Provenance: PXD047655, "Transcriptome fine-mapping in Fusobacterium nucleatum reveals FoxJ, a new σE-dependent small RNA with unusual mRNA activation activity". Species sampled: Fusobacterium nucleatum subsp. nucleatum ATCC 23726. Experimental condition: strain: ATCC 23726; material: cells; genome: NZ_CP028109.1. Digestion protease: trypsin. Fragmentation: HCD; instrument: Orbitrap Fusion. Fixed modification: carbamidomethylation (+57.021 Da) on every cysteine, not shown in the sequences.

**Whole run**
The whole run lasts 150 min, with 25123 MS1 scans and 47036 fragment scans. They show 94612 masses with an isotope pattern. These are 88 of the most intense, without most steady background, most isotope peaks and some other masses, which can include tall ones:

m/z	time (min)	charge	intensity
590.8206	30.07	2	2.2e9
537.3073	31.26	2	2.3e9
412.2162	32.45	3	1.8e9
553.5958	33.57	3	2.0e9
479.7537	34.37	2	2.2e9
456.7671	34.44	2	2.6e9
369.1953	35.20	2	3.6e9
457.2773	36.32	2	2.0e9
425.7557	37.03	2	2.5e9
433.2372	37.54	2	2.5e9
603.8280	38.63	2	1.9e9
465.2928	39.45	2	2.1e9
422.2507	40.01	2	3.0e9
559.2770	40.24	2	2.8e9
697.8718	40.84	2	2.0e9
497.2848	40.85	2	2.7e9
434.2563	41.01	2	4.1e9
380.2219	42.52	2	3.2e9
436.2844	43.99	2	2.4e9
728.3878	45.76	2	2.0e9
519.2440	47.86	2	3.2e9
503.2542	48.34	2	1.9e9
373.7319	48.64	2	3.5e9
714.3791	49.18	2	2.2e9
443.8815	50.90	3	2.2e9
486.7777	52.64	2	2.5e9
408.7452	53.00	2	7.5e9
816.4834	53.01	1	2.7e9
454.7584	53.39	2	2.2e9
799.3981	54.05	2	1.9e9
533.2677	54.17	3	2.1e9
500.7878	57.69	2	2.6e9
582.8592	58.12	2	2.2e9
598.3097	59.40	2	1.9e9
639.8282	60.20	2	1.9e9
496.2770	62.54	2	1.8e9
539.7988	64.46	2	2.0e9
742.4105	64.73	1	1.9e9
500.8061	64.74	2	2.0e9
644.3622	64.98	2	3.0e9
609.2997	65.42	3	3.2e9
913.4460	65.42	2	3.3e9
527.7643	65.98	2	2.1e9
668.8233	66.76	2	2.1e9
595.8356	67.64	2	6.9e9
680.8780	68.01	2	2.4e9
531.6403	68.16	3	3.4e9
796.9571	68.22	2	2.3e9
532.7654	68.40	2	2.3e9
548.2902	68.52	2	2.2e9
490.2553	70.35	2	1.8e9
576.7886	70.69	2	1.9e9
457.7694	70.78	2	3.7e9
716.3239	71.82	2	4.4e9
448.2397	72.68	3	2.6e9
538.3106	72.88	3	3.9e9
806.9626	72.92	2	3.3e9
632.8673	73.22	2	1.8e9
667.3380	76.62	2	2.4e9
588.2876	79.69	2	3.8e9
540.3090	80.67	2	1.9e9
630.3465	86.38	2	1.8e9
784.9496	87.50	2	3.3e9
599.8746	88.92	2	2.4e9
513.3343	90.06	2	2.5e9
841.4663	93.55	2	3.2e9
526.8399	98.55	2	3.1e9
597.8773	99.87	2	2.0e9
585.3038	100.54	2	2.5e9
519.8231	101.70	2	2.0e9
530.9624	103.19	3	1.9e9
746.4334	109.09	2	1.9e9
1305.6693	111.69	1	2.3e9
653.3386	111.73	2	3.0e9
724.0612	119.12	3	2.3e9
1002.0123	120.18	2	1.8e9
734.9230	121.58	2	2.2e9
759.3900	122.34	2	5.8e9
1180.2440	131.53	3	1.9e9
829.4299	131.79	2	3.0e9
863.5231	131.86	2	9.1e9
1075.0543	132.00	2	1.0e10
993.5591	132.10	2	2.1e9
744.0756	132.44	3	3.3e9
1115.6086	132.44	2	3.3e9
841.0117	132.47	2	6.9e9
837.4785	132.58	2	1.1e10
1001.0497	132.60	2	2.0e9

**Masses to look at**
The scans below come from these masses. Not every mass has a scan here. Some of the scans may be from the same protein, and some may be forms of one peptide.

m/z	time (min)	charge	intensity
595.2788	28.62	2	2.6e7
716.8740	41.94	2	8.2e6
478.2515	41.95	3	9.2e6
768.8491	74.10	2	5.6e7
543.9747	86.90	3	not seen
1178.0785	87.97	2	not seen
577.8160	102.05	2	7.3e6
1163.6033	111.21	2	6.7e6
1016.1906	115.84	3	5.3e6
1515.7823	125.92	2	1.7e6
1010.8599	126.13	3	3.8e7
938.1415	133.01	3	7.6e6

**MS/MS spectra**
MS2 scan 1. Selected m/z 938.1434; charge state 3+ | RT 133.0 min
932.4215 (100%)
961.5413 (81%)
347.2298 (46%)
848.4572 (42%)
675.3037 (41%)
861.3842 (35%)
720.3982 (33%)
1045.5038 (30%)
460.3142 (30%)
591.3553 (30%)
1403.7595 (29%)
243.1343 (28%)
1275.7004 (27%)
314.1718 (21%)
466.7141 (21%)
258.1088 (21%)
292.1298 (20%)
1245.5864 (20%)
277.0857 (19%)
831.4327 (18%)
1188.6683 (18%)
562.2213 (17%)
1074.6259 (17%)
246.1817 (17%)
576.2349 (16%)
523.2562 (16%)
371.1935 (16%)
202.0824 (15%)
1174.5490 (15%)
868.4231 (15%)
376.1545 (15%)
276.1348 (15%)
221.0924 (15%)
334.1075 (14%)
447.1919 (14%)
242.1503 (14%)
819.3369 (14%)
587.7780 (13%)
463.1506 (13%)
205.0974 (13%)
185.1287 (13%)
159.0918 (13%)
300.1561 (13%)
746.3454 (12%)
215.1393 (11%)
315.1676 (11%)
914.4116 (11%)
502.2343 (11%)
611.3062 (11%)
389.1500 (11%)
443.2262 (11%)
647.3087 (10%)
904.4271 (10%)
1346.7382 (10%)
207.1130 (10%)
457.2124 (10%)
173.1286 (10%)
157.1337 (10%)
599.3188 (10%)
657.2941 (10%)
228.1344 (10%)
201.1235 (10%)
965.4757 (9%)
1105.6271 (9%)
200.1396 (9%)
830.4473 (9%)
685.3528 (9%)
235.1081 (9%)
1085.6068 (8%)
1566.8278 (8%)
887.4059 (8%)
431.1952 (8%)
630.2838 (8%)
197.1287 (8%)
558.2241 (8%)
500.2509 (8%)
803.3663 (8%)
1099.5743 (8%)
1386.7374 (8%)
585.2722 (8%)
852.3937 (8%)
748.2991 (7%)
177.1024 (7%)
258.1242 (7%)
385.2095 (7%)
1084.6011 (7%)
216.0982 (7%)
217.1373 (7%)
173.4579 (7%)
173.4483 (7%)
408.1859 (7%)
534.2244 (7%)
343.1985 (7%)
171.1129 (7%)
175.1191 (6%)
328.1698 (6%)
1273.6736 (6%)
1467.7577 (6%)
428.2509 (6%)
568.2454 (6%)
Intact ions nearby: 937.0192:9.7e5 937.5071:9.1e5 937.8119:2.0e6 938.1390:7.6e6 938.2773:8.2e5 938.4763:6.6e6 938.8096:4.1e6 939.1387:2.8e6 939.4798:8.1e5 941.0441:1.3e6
Top hit: LGEM(ox)EVWALEAYGASNILQEMLTVK via the M+1 peak, almost certain, 99%
Ions assigned: 157.1337: internal-AL-28, 159.0918: imm. W, 171.1129: b2, 173.1286: internal-TV-28, 185.1287: internal-AL, 197.1287: internal-LT-18, 200.1396: internal-NI-28, 201.1235: internal-TV, 202.0824: internal-SN, 207.1130: internal-AY-28, 215.1393: internal-LT, 216.0982: internal-GAS, 221.0924: internal-YG, 228.1344: internal-NI, 235.1081: internal-AY, 242.1503: internal-LQ, 243.1343: internal-LE, 246.1817: y2, 258.1088: internal-QE, 258.1242: internal-WA, 277.0857: internal-EM(ox), 292.1298: internal-AYG, 300.1561: b3, 314.1718: internal-ALE, 315.1676: internal-SNI, 334.1075: internal-GEM(ox), 347.2298: y3, 371.1935: internal-LQE, 376.1545: internal-M(ox)EV, 385.2095: internal-ALEA, 389.1500: internal-QEM, 428.2509: internal-SNIL, 447.1919: b4, 460.3142: y4, 463.1506: internal-GEM(ox)E, 500.2509: internal-WALE, 502.2343: internal-LQEM, 558.2241: b5-18, 576.2349: b5, 591.3553: y5, 611.3062: b6-64, 647.3087: a6, 657.2941: b6-18, 675.3037: b6, 720.3982: y6, 830.4473: y7-18, 831.4327: y7-17, 848.4572: y7, 861.3842: b7, 868.4231: b8-64, 904.4271: a8, 914.4116: b8-18, 932.4215: b8, 961.5413: y8, 1045.5038: b9, 1074.6259: y9, 1174.5490: b10, 1188.6683: y10, 1245.5864: b11, 1275.7004: y11, 1346.7382: y12, 1386.7374: y13-17, 1403.7595: y13, 1566.8278: y14

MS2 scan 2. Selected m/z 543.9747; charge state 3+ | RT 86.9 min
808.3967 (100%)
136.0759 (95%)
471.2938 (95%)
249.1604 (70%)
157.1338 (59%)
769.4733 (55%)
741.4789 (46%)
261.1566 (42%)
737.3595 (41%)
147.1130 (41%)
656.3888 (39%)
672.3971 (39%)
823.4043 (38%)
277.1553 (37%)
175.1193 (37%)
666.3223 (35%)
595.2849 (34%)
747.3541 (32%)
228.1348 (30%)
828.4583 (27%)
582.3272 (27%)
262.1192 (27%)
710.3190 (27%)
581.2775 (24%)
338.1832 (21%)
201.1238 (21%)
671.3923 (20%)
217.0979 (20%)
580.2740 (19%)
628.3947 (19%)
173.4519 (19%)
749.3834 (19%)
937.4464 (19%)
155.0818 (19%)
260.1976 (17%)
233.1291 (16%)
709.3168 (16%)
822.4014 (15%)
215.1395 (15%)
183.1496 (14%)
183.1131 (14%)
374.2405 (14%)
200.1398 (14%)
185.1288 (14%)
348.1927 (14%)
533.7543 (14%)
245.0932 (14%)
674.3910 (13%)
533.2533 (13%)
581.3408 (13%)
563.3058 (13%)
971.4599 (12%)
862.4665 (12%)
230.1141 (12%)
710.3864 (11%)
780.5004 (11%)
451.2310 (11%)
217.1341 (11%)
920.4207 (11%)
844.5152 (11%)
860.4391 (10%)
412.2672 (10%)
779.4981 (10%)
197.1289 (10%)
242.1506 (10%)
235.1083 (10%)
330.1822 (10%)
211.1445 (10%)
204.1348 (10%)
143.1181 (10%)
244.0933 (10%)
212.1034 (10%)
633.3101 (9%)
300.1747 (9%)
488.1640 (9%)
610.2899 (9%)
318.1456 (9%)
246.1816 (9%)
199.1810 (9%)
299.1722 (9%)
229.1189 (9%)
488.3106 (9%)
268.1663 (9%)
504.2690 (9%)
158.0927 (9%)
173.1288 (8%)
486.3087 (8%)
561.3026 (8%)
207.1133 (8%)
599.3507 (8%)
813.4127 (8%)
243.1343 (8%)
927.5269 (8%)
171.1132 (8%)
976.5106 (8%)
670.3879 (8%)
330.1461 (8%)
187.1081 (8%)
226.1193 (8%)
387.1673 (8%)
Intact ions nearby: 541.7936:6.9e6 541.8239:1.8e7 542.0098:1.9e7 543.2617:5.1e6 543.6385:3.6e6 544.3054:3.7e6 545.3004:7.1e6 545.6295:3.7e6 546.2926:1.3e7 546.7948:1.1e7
Top hit: AIGPYSLVTQQPLGGK via the M+1 peak, almost certain, 99%
Ions assigned: 136.0759: imm. Y, 147.1130: y1, 157.1338: a2, 185.1288: b2, 187.1081: y2-17, 204.1348: y2, 228.1348: internal-LGG, 242.1506: b3, 261.1566: y3, 268.1663: internal-IGP, 318.1456: internal-GPY, 374.2405: y4, 471.2938: y5, 582.3272: y6-17, 599.3507: y6, 710.3864: y7-17, 828.4583: y8, 927.5269: y9

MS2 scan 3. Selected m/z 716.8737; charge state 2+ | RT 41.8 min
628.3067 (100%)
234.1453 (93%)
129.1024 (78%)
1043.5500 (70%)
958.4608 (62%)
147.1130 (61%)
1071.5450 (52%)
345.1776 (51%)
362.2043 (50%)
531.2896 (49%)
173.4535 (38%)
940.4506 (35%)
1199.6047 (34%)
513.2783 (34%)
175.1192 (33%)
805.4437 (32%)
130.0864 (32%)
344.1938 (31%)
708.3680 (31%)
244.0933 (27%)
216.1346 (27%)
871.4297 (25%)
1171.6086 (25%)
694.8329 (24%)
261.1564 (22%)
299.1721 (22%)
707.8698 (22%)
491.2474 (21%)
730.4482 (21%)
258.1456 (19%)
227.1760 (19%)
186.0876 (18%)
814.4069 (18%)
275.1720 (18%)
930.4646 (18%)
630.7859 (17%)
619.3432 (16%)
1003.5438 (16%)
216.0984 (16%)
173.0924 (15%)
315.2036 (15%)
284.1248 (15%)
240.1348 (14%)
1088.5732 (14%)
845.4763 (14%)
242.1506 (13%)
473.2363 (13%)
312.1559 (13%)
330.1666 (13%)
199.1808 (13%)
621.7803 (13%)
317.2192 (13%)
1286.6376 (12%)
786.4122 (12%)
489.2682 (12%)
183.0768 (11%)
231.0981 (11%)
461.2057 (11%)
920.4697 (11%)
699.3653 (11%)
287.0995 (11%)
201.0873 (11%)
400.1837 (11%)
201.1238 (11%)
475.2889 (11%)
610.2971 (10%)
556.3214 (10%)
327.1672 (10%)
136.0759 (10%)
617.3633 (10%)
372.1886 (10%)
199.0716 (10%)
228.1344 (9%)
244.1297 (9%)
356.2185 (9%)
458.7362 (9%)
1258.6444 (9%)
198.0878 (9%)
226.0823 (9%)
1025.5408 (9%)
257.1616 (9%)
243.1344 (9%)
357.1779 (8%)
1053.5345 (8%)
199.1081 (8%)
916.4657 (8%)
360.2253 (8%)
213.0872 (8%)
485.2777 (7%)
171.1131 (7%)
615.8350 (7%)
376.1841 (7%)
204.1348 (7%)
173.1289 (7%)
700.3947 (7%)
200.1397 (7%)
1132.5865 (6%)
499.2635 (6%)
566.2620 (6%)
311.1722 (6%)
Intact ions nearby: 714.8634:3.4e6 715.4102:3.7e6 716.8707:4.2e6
Top hit: ENLRN(deam)SVGSLQSK, almost certain, 99%
Ions assigned: 129.1024: y1-18, 130.0864: y1-17, 147.1130: y1, 173.1289: internal-SL-28, 200.1397: internal-NL-28, 201.1238: internal-SL, 216.0984: a2, 216.1346: y2-18, 226.0823: b2-18, 228.1344: internal-NL, 234.1453: y2, 240.1348: internal-GSL-18, 242.1506: internal-LQ, 244.0933: b2, 244.1297: internal-SVG, 258.1456: internal-GSL, 344.1938: y3-18, 345.1776: y3-17, 357.1779: b3, 362.2043: y3, 475.2889: y4, 499.2635: internal-NLRN(deam), 513.2783: b4, 610.2971: b5-18, 619.3432: y6, 628.3067: b5, 700.3947: y7-18, 707.8698: precursor-18(2+), 708.3680: precursor-17(2+), 786.4122: a7, 805.4437: y8, 814.4069: b7, 871.4297: b8, 920.4697: y9, 930.4646: a9, 940.4506: b9-18, 958.4608: b9, 1043.5500: a10, 1053.5345: b10-18, 1071.5450: b10, 1171.6086: a11, 1199.6047: b11, 1258.6444: a12, 1286.6376: b12

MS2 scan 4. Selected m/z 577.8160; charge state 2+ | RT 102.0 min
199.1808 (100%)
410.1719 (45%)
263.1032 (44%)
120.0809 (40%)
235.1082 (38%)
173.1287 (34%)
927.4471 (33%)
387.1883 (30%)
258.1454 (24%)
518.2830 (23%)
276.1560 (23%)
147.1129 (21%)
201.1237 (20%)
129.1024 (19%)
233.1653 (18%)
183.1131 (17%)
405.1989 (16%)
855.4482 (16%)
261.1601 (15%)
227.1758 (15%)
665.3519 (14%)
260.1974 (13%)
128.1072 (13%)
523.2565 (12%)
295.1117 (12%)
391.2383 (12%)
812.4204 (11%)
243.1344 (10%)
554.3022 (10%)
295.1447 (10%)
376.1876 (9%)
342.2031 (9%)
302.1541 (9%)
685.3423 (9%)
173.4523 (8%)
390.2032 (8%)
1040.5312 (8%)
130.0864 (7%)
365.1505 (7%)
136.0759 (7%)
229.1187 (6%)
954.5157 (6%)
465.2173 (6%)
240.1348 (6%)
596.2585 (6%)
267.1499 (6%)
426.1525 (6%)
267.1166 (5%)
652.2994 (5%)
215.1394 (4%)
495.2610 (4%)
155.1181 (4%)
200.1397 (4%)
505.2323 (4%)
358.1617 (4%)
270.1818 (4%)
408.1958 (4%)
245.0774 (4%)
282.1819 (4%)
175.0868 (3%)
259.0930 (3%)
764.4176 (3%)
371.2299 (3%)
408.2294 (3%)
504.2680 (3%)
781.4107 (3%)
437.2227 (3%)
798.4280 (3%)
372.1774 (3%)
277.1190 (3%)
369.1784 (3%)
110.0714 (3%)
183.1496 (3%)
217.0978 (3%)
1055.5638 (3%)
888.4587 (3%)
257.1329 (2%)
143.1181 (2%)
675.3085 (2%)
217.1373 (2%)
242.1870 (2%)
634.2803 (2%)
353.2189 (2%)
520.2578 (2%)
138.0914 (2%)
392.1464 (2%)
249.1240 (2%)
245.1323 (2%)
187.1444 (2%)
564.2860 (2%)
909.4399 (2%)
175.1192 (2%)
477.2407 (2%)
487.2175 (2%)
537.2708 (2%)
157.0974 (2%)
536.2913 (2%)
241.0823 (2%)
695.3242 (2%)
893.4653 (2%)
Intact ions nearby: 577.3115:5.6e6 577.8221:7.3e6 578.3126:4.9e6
Top hit: VTVGIMYMLK, highly likely, 90%
Ions assigned: 129.1024: y1-18, 130.0864: y1-17, 136.0759: imm. Y, 147.1129: y1, 173.1287: a2, 183.1131: b2-18, 201.1237: b2, 242.1870: y2-18, 260.1974: y2, 282.1819: b3-18, 391.2383: y3, 536.2913: y4-18, 537.2708: y4-17, 554.3022: y4, 685.3423: y5, 798.4280: y6, 855.4482: y7, 954.5157: y8, 1055.5638: y9
Another precursor seems to contribute: IIDFFLEEK/2 at m/z 577.31, with 227.1758: b2, 276.1560: y2, 342.2031: b3, 405.1989: y3, 518.2830: y4, 665.3519: y5, 812.4204: y6, 927.4471: y7, 1040.5312: y8

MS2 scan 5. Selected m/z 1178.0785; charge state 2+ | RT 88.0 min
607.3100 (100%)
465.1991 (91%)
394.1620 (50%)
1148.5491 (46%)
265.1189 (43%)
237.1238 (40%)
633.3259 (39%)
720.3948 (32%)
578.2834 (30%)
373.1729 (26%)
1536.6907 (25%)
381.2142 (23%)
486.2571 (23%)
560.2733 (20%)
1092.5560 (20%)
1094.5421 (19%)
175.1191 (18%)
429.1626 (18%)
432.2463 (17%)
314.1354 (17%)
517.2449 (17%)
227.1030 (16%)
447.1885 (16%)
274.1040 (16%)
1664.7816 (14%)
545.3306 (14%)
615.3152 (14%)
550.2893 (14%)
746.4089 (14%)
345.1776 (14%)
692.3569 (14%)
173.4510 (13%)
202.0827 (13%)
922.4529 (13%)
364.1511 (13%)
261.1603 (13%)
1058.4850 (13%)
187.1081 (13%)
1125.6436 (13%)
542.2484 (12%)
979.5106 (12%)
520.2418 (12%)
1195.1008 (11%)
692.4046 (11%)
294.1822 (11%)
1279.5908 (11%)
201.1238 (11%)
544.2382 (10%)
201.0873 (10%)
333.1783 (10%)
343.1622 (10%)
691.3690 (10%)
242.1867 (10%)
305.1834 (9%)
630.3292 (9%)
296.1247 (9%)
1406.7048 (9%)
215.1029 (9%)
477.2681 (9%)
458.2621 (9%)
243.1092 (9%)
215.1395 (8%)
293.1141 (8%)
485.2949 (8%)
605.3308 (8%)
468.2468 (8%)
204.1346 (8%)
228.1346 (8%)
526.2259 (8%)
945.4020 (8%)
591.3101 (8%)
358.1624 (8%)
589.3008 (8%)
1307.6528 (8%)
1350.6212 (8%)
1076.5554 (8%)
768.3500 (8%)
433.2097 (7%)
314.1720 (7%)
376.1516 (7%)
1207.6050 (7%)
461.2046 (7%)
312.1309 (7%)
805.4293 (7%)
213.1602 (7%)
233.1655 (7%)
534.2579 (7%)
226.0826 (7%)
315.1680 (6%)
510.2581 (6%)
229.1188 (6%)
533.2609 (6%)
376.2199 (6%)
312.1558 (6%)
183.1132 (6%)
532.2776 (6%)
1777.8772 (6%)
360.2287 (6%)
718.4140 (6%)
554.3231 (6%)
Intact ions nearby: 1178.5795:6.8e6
Top hit: TYEAIIKGEAMPESDLPESFK, almost certain, 99%
Ions assigned: 201.0873: internal-EA, 201.1238: internal-DL-28, 227.1030: internal-PE, 229.1188: internal-DL, 237.1238: a2, 242.1867: internal-IK, 265.1189: b2, 293.1141: internal-YE, 294.1822: y2, 296.1247: internal-PES-18, 314.1354: internal-PES, 314.1720: internal-EAI, 315.1680: internal-KGE, 364.1511: internal-YEA, 376.1516: b3-18, 381.2142: y3, 394.1620: b3, 429.1626: internal-PESD, 447.1885: b4-18, 461.2046: internal-PESF, 465.1991: b4, 510.2581: y4, 542.2484: internal-PESDL, 550.2893: a5, 560.2733: b5-18, 578.2834: b5, 589.3008: y5-18, 607.3100: y5, 691.3690: b6, 720.3948: y6, 922.4529: y8, 1076.5554: b10, 1148.5491: y10, 1207.6050: b11, 1279.5908: y11, 1350.6212: y12, 1536.6907: y14, 1664.7816: y15, 1777.8772: y16

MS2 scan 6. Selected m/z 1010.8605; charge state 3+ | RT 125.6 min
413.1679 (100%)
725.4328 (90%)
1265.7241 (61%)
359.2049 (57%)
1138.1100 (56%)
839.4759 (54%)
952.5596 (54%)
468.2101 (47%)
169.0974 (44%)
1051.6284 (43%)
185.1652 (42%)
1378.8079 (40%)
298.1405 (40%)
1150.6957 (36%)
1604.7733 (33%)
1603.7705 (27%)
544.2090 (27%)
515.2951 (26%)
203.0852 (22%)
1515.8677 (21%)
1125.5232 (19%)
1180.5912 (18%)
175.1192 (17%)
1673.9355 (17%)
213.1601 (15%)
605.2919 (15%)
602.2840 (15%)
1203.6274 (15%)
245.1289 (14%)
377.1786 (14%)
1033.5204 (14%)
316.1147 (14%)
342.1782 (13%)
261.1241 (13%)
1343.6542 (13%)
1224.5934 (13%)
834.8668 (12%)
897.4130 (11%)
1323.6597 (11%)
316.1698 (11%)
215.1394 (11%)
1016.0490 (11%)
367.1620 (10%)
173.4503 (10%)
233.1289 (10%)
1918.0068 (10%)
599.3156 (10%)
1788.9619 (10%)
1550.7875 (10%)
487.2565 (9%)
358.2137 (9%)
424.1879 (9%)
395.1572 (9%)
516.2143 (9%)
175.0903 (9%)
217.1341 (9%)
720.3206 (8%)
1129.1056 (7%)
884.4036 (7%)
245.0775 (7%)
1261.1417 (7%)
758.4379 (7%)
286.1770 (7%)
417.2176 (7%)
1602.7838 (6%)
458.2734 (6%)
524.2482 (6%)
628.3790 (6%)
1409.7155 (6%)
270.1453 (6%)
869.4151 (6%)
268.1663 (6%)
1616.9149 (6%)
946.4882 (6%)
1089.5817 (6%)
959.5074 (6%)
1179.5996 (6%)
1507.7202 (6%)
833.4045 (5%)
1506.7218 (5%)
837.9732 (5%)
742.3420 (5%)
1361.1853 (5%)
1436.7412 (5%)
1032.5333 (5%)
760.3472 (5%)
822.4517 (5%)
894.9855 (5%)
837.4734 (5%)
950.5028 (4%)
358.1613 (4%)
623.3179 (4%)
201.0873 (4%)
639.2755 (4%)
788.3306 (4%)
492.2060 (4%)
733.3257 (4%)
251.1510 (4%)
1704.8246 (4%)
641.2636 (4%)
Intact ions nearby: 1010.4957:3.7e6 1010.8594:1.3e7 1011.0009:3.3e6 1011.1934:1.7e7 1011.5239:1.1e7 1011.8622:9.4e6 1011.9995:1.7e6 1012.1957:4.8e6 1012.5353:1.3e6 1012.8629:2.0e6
Top hit: VLPAEDMPFLEDGTHLDVVLNPLGVPSR, almost certain, 99%
Ions assigned: 169.0974: internal-PA, 175.1192: y1, 185.1652: a2, 201.0873: internal-AE, 213.1601: b2, 217.1341: internal-PF-28, 245.0775: internal-ED, 245.1289: internal-PF, 251.1510: internal-HL, 268.1663: internal-PLG, 298.1405: internal-PAE, 316.1147: internal-AED, 342.1782: y3-17, 358.1613: internal-LED, 358.2137: internal-PFL, 359.2049: y3, 413.1679: internal-PAED, 458.2734: y4, 487.2565: internal-PFLE, 515.2951: y5, 544.2090: internal-PAEDM, 602.2840: internal-PFLED, 628.3790: y6, 641.2636: internal-PAEDMP, 725.4328: y7, 758.4379: y14(2+), 822.4517: y8-17, 837.4734: y16(2+), 837.9732: y16(2+) 13C, 839.4759: y8, 894.9855: y17(2+), 950.5028: y18-18(2+), 952.5596: y9, 959.5074: y18(2+), 1016.0490: y19(2+), 1051.6284: y10, 1089.5817: y20(2+), 1129.1056: y21-18(2+), 1138.1100: y21(2+), 1150.6957: y11, 1203.6274: y22(2+), 1224.5934: b11-18, 1261.1417: y23(2+), 1265.7241: y12, 1361.1853: y25(2+), 1378.8079: y13, 1409.7155: y26(2+), 1515.8677: y14, 1616.9149: y15, 1673.9355: y16, 1788.9619: y17, 1918.0068: y18

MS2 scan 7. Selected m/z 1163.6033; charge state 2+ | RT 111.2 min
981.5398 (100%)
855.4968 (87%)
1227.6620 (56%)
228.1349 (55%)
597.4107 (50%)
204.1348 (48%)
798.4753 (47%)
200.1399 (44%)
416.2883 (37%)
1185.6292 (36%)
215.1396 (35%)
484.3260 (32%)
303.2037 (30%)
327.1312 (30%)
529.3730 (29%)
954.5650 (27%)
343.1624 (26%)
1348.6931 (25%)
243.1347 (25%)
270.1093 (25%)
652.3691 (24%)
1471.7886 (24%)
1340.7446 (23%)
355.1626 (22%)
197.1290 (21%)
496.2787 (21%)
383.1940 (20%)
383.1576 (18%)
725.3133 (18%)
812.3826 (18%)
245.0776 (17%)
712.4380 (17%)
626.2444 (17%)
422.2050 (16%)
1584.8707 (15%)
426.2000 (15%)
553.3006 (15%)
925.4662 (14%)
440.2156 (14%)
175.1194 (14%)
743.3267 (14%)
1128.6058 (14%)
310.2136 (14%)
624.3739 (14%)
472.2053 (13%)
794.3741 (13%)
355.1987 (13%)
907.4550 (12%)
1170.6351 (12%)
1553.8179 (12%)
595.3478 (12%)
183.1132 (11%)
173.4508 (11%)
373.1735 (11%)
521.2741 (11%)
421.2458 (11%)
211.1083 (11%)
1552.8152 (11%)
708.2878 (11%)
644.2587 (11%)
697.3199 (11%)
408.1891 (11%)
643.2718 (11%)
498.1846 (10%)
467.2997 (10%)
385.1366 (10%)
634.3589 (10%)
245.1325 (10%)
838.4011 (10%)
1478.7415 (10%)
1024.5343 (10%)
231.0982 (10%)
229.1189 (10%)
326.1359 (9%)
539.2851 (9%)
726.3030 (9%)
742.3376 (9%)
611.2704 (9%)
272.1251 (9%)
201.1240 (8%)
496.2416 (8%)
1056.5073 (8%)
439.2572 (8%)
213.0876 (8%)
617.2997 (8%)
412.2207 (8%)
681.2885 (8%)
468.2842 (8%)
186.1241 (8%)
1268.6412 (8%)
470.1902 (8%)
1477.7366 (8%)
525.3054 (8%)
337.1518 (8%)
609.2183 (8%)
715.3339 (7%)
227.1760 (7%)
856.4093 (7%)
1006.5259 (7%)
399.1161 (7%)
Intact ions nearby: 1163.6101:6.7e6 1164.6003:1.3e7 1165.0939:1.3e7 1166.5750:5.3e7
Top hit: NLDENGVIMIGSEVGPGDILVGK, almost certain, 99%
Ions assigned: 186.1241: y2-18, 200.1399: a2, 204.1348: y2, 211.1083: b2-17, 228.1349: b2, 270.1093: internal-PGD, 303.2037: y3, 326.1359: b3-17, 327.1312: internal-GPGD, 343.1624: b3, 373.1735: internal-GSEV, 383.1940: internal-EVGP, 416.2883: y4, 472.2053: b4, 496.2787: internal-PGDIL, 529.3730: y5, 595.3478: internal-PGDILV, 626.2444: b6-17, 643.2718: b6, 725.3133: b7-17, 742.3376: b7, 798.4753: y8, 838.4011: b8-17, 855.4968: y9, 954.5650: y10, 1170.6351: y12, 1227.6620: y13, 1340.7446: y14, 1471.7886: y15, 1584.8707: y16

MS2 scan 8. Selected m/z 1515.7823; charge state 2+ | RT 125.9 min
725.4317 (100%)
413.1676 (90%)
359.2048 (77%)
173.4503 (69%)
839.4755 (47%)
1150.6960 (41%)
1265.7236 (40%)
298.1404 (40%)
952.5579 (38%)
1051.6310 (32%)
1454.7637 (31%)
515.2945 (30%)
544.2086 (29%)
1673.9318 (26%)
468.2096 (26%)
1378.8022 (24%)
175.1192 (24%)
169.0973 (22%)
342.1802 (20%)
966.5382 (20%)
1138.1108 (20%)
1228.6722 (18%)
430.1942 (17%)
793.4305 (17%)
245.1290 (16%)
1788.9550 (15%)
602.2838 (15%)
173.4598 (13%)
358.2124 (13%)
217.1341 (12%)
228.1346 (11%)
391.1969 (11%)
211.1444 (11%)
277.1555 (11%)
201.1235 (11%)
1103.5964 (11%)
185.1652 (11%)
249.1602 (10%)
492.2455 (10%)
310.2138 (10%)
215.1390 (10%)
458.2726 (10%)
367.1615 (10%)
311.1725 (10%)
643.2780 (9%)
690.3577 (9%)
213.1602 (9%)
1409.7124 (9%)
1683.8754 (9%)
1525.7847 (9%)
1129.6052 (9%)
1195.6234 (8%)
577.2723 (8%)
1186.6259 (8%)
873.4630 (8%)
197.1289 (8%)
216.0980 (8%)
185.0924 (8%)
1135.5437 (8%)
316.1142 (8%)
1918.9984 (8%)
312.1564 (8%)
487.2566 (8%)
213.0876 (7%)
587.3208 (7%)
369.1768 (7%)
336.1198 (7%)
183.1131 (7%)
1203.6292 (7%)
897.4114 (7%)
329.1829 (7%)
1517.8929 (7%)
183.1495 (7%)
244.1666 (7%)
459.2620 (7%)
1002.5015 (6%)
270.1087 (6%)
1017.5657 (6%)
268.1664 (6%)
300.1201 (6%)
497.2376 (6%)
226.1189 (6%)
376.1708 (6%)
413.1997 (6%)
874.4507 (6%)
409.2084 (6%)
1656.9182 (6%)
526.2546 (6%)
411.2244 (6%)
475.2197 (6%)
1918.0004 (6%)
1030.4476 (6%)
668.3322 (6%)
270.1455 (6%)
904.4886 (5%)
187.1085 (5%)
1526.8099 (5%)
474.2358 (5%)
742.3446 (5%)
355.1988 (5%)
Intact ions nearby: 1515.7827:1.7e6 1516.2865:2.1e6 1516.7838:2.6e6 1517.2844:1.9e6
The same neutral mass as scan 6, in a different charge state and at about the same time. Shared peaks include that scan's y12, y13, y16, y17, y18, y21(2+), y22(2+) and y26(2+).
Top hit: VLPAEDMPFLEDGTHLDVVLNPLGVPSR, almost certain, 99%
Ions assigned: 169.0973: internal-PA, 175.1192: y1, 183.1495: internal-LP-28, 185.0924: internal-PS, 185.1652: a2, 197.1289: internal-VP, 211.1444: internal-LP, 213.1602: b2, 217.1341: internal-PF-28, 228.1346: internal-LN, 245.1290: internal-PF, 268.1664: internal-PLG, 298.1404: internal-PAE, 310.2138: b3, 316.1142: internal-AED, 342.1802: y3-17, 358.2124: internal-PFL, 359.2048: y3, 376.1708: internal-MPF, 411.2244: internal-LPAE, 413.1676: internal-PAED, 458.2726: y4, 487.2566: internal-PFLE, 515.2945: y5, 544.2086: internal-PAEDM, 602.2838: internal-PFLED, 725.4317: y7, 839.4755: y8, 952.5579: y9, 1051.6310: y10, 1129.6052: y21-17(2+), 1138.1108: y21(2+), 1150.6960: y11, 1203.6292: y22(2+), 1265.7236: y12, 1378.8022: y13, 1409.7124: y26(2+), 1656.9182: y16-17, 1673.9318: y16, 1788.9550: y17, 1918.0004: y18, 1918.9984: y18 13C

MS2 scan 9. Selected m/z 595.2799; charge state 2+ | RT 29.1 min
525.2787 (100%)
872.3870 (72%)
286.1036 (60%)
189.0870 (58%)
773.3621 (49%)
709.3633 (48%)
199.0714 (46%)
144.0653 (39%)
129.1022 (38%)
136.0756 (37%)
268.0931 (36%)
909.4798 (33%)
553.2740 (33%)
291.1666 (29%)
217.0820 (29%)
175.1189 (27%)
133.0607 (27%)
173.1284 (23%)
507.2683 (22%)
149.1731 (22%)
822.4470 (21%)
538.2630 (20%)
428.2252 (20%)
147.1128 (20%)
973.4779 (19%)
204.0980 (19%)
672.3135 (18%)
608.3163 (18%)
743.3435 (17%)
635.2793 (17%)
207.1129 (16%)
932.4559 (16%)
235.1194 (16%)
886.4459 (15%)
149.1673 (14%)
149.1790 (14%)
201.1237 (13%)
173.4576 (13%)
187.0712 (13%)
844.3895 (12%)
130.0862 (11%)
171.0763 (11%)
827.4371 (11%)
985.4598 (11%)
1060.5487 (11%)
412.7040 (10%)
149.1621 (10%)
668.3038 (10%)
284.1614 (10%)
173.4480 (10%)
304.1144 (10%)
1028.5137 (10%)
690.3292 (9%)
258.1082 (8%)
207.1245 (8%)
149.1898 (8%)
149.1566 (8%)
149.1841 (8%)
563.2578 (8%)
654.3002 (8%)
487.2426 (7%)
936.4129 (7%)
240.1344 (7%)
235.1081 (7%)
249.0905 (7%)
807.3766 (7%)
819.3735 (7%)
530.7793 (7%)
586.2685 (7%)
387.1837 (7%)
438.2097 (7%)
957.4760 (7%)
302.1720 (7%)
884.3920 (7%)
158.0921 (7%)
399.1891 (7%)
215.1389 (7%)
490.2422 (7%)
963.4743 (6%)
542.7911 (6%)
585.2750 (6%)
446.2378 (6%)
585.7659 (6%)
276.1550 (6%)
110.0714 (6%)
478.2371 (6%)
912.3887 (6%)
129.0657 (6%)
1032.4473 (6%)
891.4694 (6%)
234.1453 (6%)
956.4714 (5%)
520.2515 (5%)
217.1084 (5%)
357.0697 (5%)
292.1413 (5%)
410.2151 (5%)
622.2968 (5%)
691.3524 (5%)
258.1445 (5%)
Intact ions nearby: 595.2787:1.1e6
Top hit: DTSLTM(ox)PHGSK, almost certain, 99%
Ions assigned: 110.0714: imm. H, 129.1022: y1-18, 130.0862: y1-17, 147.1128: y1, 189.0870: a2, 199.0714: b2-18, 217.0820: b2, 234.1453: y2, 284.1614: internal-TSL-18, 286.1036: b3-18, 291.1666: y3, 292.1413: internal-PHG, 302.1720: internal-TSL, 304.1144: b3, 387.1837: y7(2+), 399.1891: b4-18, 410.2151: y4-18, 428.2252: y4, 478.2371: y9-18(2+), 487.2426: y9(2+), 507.2683: y5-18, 525.2787: y5, 608.3163: y6-64, 654.3002: y6-18, 672.3135: y6, 709.3633: y7-64, 773.3621: y7, 822.4470: y8-64, 886.4459: y8, 909.4798: y9-64, 973.4779: y9

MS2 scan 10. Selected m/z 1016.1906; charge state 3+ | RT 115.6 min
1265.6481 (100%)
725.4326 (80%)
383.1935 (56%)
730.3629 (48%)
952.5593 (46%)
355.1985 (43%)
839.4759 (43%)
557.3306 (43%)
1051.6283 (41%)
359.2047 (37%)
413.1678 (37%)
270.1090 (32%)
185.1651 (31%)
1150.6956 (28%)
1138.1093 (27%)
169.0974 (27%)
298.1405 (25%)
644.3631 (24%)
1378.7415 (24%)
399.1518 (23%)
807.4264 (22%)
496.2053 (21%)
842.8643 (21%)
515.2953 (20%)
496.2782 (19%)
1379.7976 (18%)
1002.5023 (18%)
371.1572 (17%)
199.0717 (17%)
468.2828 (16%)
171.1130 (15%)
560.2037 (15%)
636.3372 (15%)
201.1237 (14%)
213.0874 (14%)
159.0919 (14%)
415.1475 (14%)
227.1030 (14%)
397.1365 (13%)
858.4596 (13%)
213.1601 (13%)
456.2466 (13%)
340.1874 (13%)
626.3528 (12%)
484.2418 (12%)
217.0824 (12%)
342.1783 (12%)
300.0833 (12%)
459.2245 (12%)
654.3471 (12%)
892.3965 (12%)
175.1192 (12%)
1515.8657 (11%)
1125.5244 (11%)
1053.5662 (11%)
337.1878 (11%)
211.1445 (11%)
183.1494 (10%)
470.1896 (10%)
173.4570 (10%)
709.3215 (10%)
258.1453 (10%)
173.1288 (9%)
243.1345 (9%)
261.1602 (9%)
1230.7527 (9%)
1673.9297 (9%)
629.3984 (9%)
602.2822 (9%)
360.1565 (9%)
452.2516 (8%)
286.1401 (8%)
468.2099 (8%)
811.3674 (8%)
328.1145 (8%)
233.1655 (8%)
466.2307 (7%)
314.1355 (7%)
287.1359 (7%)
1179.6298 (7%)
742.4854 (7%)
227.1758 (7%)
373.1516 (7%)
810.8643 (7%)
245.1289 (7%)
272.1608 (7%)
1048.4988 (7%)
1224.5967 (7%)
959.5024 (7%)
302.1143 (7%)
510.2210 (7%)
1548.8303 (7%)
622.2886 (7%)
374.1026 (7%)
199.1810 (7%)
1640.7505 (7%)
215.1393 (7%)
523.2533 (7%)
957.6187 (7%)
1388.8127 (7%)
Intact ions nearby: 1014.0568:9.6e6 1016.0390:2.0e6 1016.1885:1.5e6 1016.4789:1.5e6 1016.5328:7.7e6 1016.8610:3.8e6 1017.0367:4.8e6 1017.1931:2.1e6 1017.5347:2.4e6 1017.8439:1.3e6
Relative to scan 6, the neutral mass is about 15.99 Da heavier. Recurring here: scan 6's y8, y9, y10, y11, y14, y16, y18(2+) and y21(2+).
Top hit: VLPAEDM(ox)PFLEDGTHLDVVLNPLGVPSR, highly likely, 90%
Ions assigned: 175.1192: y1, 185.1651: a2, 213.1601: b2, 298.1405: internal-PAE, 342.1783: y3-17, 359.2047: y3, 413.1678: internal-PAED, 515.2953: y5, 560.2037: internal-PAEDM(ox), 602.2822: internal-PFLED, 725.4326: y7, 839.4759: y8, 952.5593: y9, 959.5024: y18(2+), 1051.6283: y10, 1138.1093: y21(2+), 1150.6956: y11, 1515.8657: y14, 1673.9297: y16

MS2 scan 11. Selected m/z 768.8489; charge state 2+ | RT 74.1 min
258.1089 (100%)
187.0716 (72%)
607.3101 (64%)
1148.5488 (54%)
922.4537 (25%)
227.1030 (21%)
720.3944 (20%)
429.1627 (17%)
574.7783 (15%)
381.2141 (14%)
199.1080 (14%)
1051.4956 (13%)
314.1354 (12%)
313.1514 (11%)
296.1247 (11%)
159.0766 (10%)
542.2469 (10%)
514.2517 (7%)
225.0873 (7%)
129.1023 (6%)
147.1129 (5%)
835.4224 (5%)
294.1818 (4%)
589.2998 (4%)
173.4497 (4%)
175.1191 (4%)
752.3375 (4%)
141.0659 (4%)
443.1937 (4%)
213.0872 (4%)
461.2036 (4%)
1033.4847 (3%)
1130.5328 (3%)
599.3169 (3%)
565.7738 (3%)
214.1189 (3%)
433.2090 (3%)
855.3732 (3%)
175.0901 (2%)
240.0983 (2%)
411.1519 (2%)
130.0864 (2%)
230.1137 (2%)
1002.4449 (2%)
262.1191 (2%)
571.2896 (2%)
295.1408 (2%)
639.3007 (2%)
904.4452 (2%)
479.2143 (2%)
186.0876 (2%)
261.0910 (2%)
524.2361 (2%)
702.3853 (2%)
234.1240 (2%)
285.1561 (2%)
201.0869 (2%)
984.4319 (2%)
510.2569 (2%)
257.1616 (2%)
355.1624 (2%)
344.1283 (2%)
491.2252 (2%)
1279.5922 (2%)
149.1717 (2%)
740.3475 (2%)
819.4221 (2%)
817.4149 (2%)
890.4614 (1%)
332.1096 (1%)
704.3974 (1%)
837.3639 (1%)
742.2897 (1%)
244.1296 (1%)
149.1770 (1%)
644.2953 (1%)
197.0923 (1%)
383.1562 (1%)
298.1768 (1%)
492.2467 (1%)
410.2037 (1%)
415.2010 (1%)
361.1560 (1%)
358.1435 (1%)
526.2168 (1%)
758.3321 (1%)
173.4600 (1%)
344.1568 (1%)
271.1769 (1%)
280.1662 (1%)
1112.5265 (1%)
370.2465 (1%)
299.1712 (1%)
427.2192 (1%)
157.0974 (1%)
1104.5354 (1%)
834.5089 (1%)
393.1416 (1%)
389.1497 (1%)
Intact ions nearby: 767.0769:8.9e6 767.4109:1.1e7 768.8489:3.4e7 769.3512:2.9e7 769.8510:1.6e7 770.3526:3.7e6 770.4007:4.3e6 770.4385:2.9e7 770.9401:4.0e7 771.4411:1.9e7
Against scan 5, the neutral mass is about 818.46 Da lighter. Recurring here: that scan's y2, y3, y4, y5, y6, y8, y10 and y11. Shifted by that mass: that scan's b11 to 389.1497 (b4 here).
Top hit: GEAMPESDLPESFK, almost certain, 99%
Ions assigned: 129.1023: y1-18, 130.0864: y1-17, 147.1129: y1, 159.0766: a2, 187.0716: b2, 199.1080: internal-PE-28, 201.0869: internal-EA, 227.1030: internal-PE, 230.1137: a3, 240.0983: b3-18, 258.1089: b3, 294.1818: y2, 296.1247: internal-PES-18, 314.1354: internal-PES, 332.1096: internal-ESD, 358.1435: internal-MPE, 361.1560: a4, 381.2141: y3, 389.1497: b4, 427.2192: internal-LPES, 429.1627: internal-PESD, 461.2036: internal-PESF, 492.2467: y4-18, 510.2569: y4, 542.2469: internal-PESDL, 565.7738: y10-18(2+), 574.7783: y10(2+), 589.2998: y5-18, 607.3101: y5, 639.3007: internal-PESDLP, 702.3853: y6-18, 720.3944: y6, 817.4149: y7-18, 835.4224: y7, 904.4452: y8-18, 922.4537: y8, 1033.4847: y9-18, 1051.4956: y9, 1130.5328: y10-18, 1148.5488: y10, 1279.5922: y11

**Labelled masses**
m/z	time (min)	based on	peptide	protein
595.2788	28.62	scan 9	DTSLTM(ox)PHGSK	rpoB
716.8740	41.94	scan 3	ENLRN(deam)SVGSLQSK	Autotransporter beta-domain protein (D5RD74)
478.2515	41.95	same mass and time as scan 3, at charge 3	ENLRN(deam)SVGSLQSK	Autotransporter beta-domain protein (D5RD74)
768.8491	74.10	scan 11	GEAMPESDLPESFK	rpoB
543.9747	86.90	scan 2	AIGPYSLVTQQPLGGK via the M+1 peak	rpoB
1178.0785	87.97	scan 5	TYEAIIKGEAMPESDLPESFK	rpoB
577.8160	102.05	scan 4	VTVGIMYMLK	rpoB
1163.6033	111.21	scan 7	NLDENGVIMIGSEVGPGDILVGK	rpoB
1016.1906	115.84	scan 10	VLPAEDM(ox)PFLEDGTHLDVVLNPLGVPSR	rpoB
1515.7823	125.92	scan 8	VLPAEDMPFLEDGTHLDVVLNPLGVPSR	rpoB
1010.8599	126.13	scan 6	VLPAEDMPFLEDGTHLDVVLNPLGVPSR	rpoB
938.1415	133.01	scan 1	LGEM(ox)EVWALEAYGASNILQEMLTVK via the M+1 peak	rpoB

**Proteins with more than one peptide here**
- Scans 1, 2, 4, 5, 6, 7, 8, 9, 10 and 11: 8 peptides of DNA-directed RNA polymerase subunit beta (rpoB, Q8RHI6). These scans cover residues 815-837, 866-876, 930-957, 1024-1033, 1046-1061, 1069-1093 and 1103-1123 of its 1184 residues.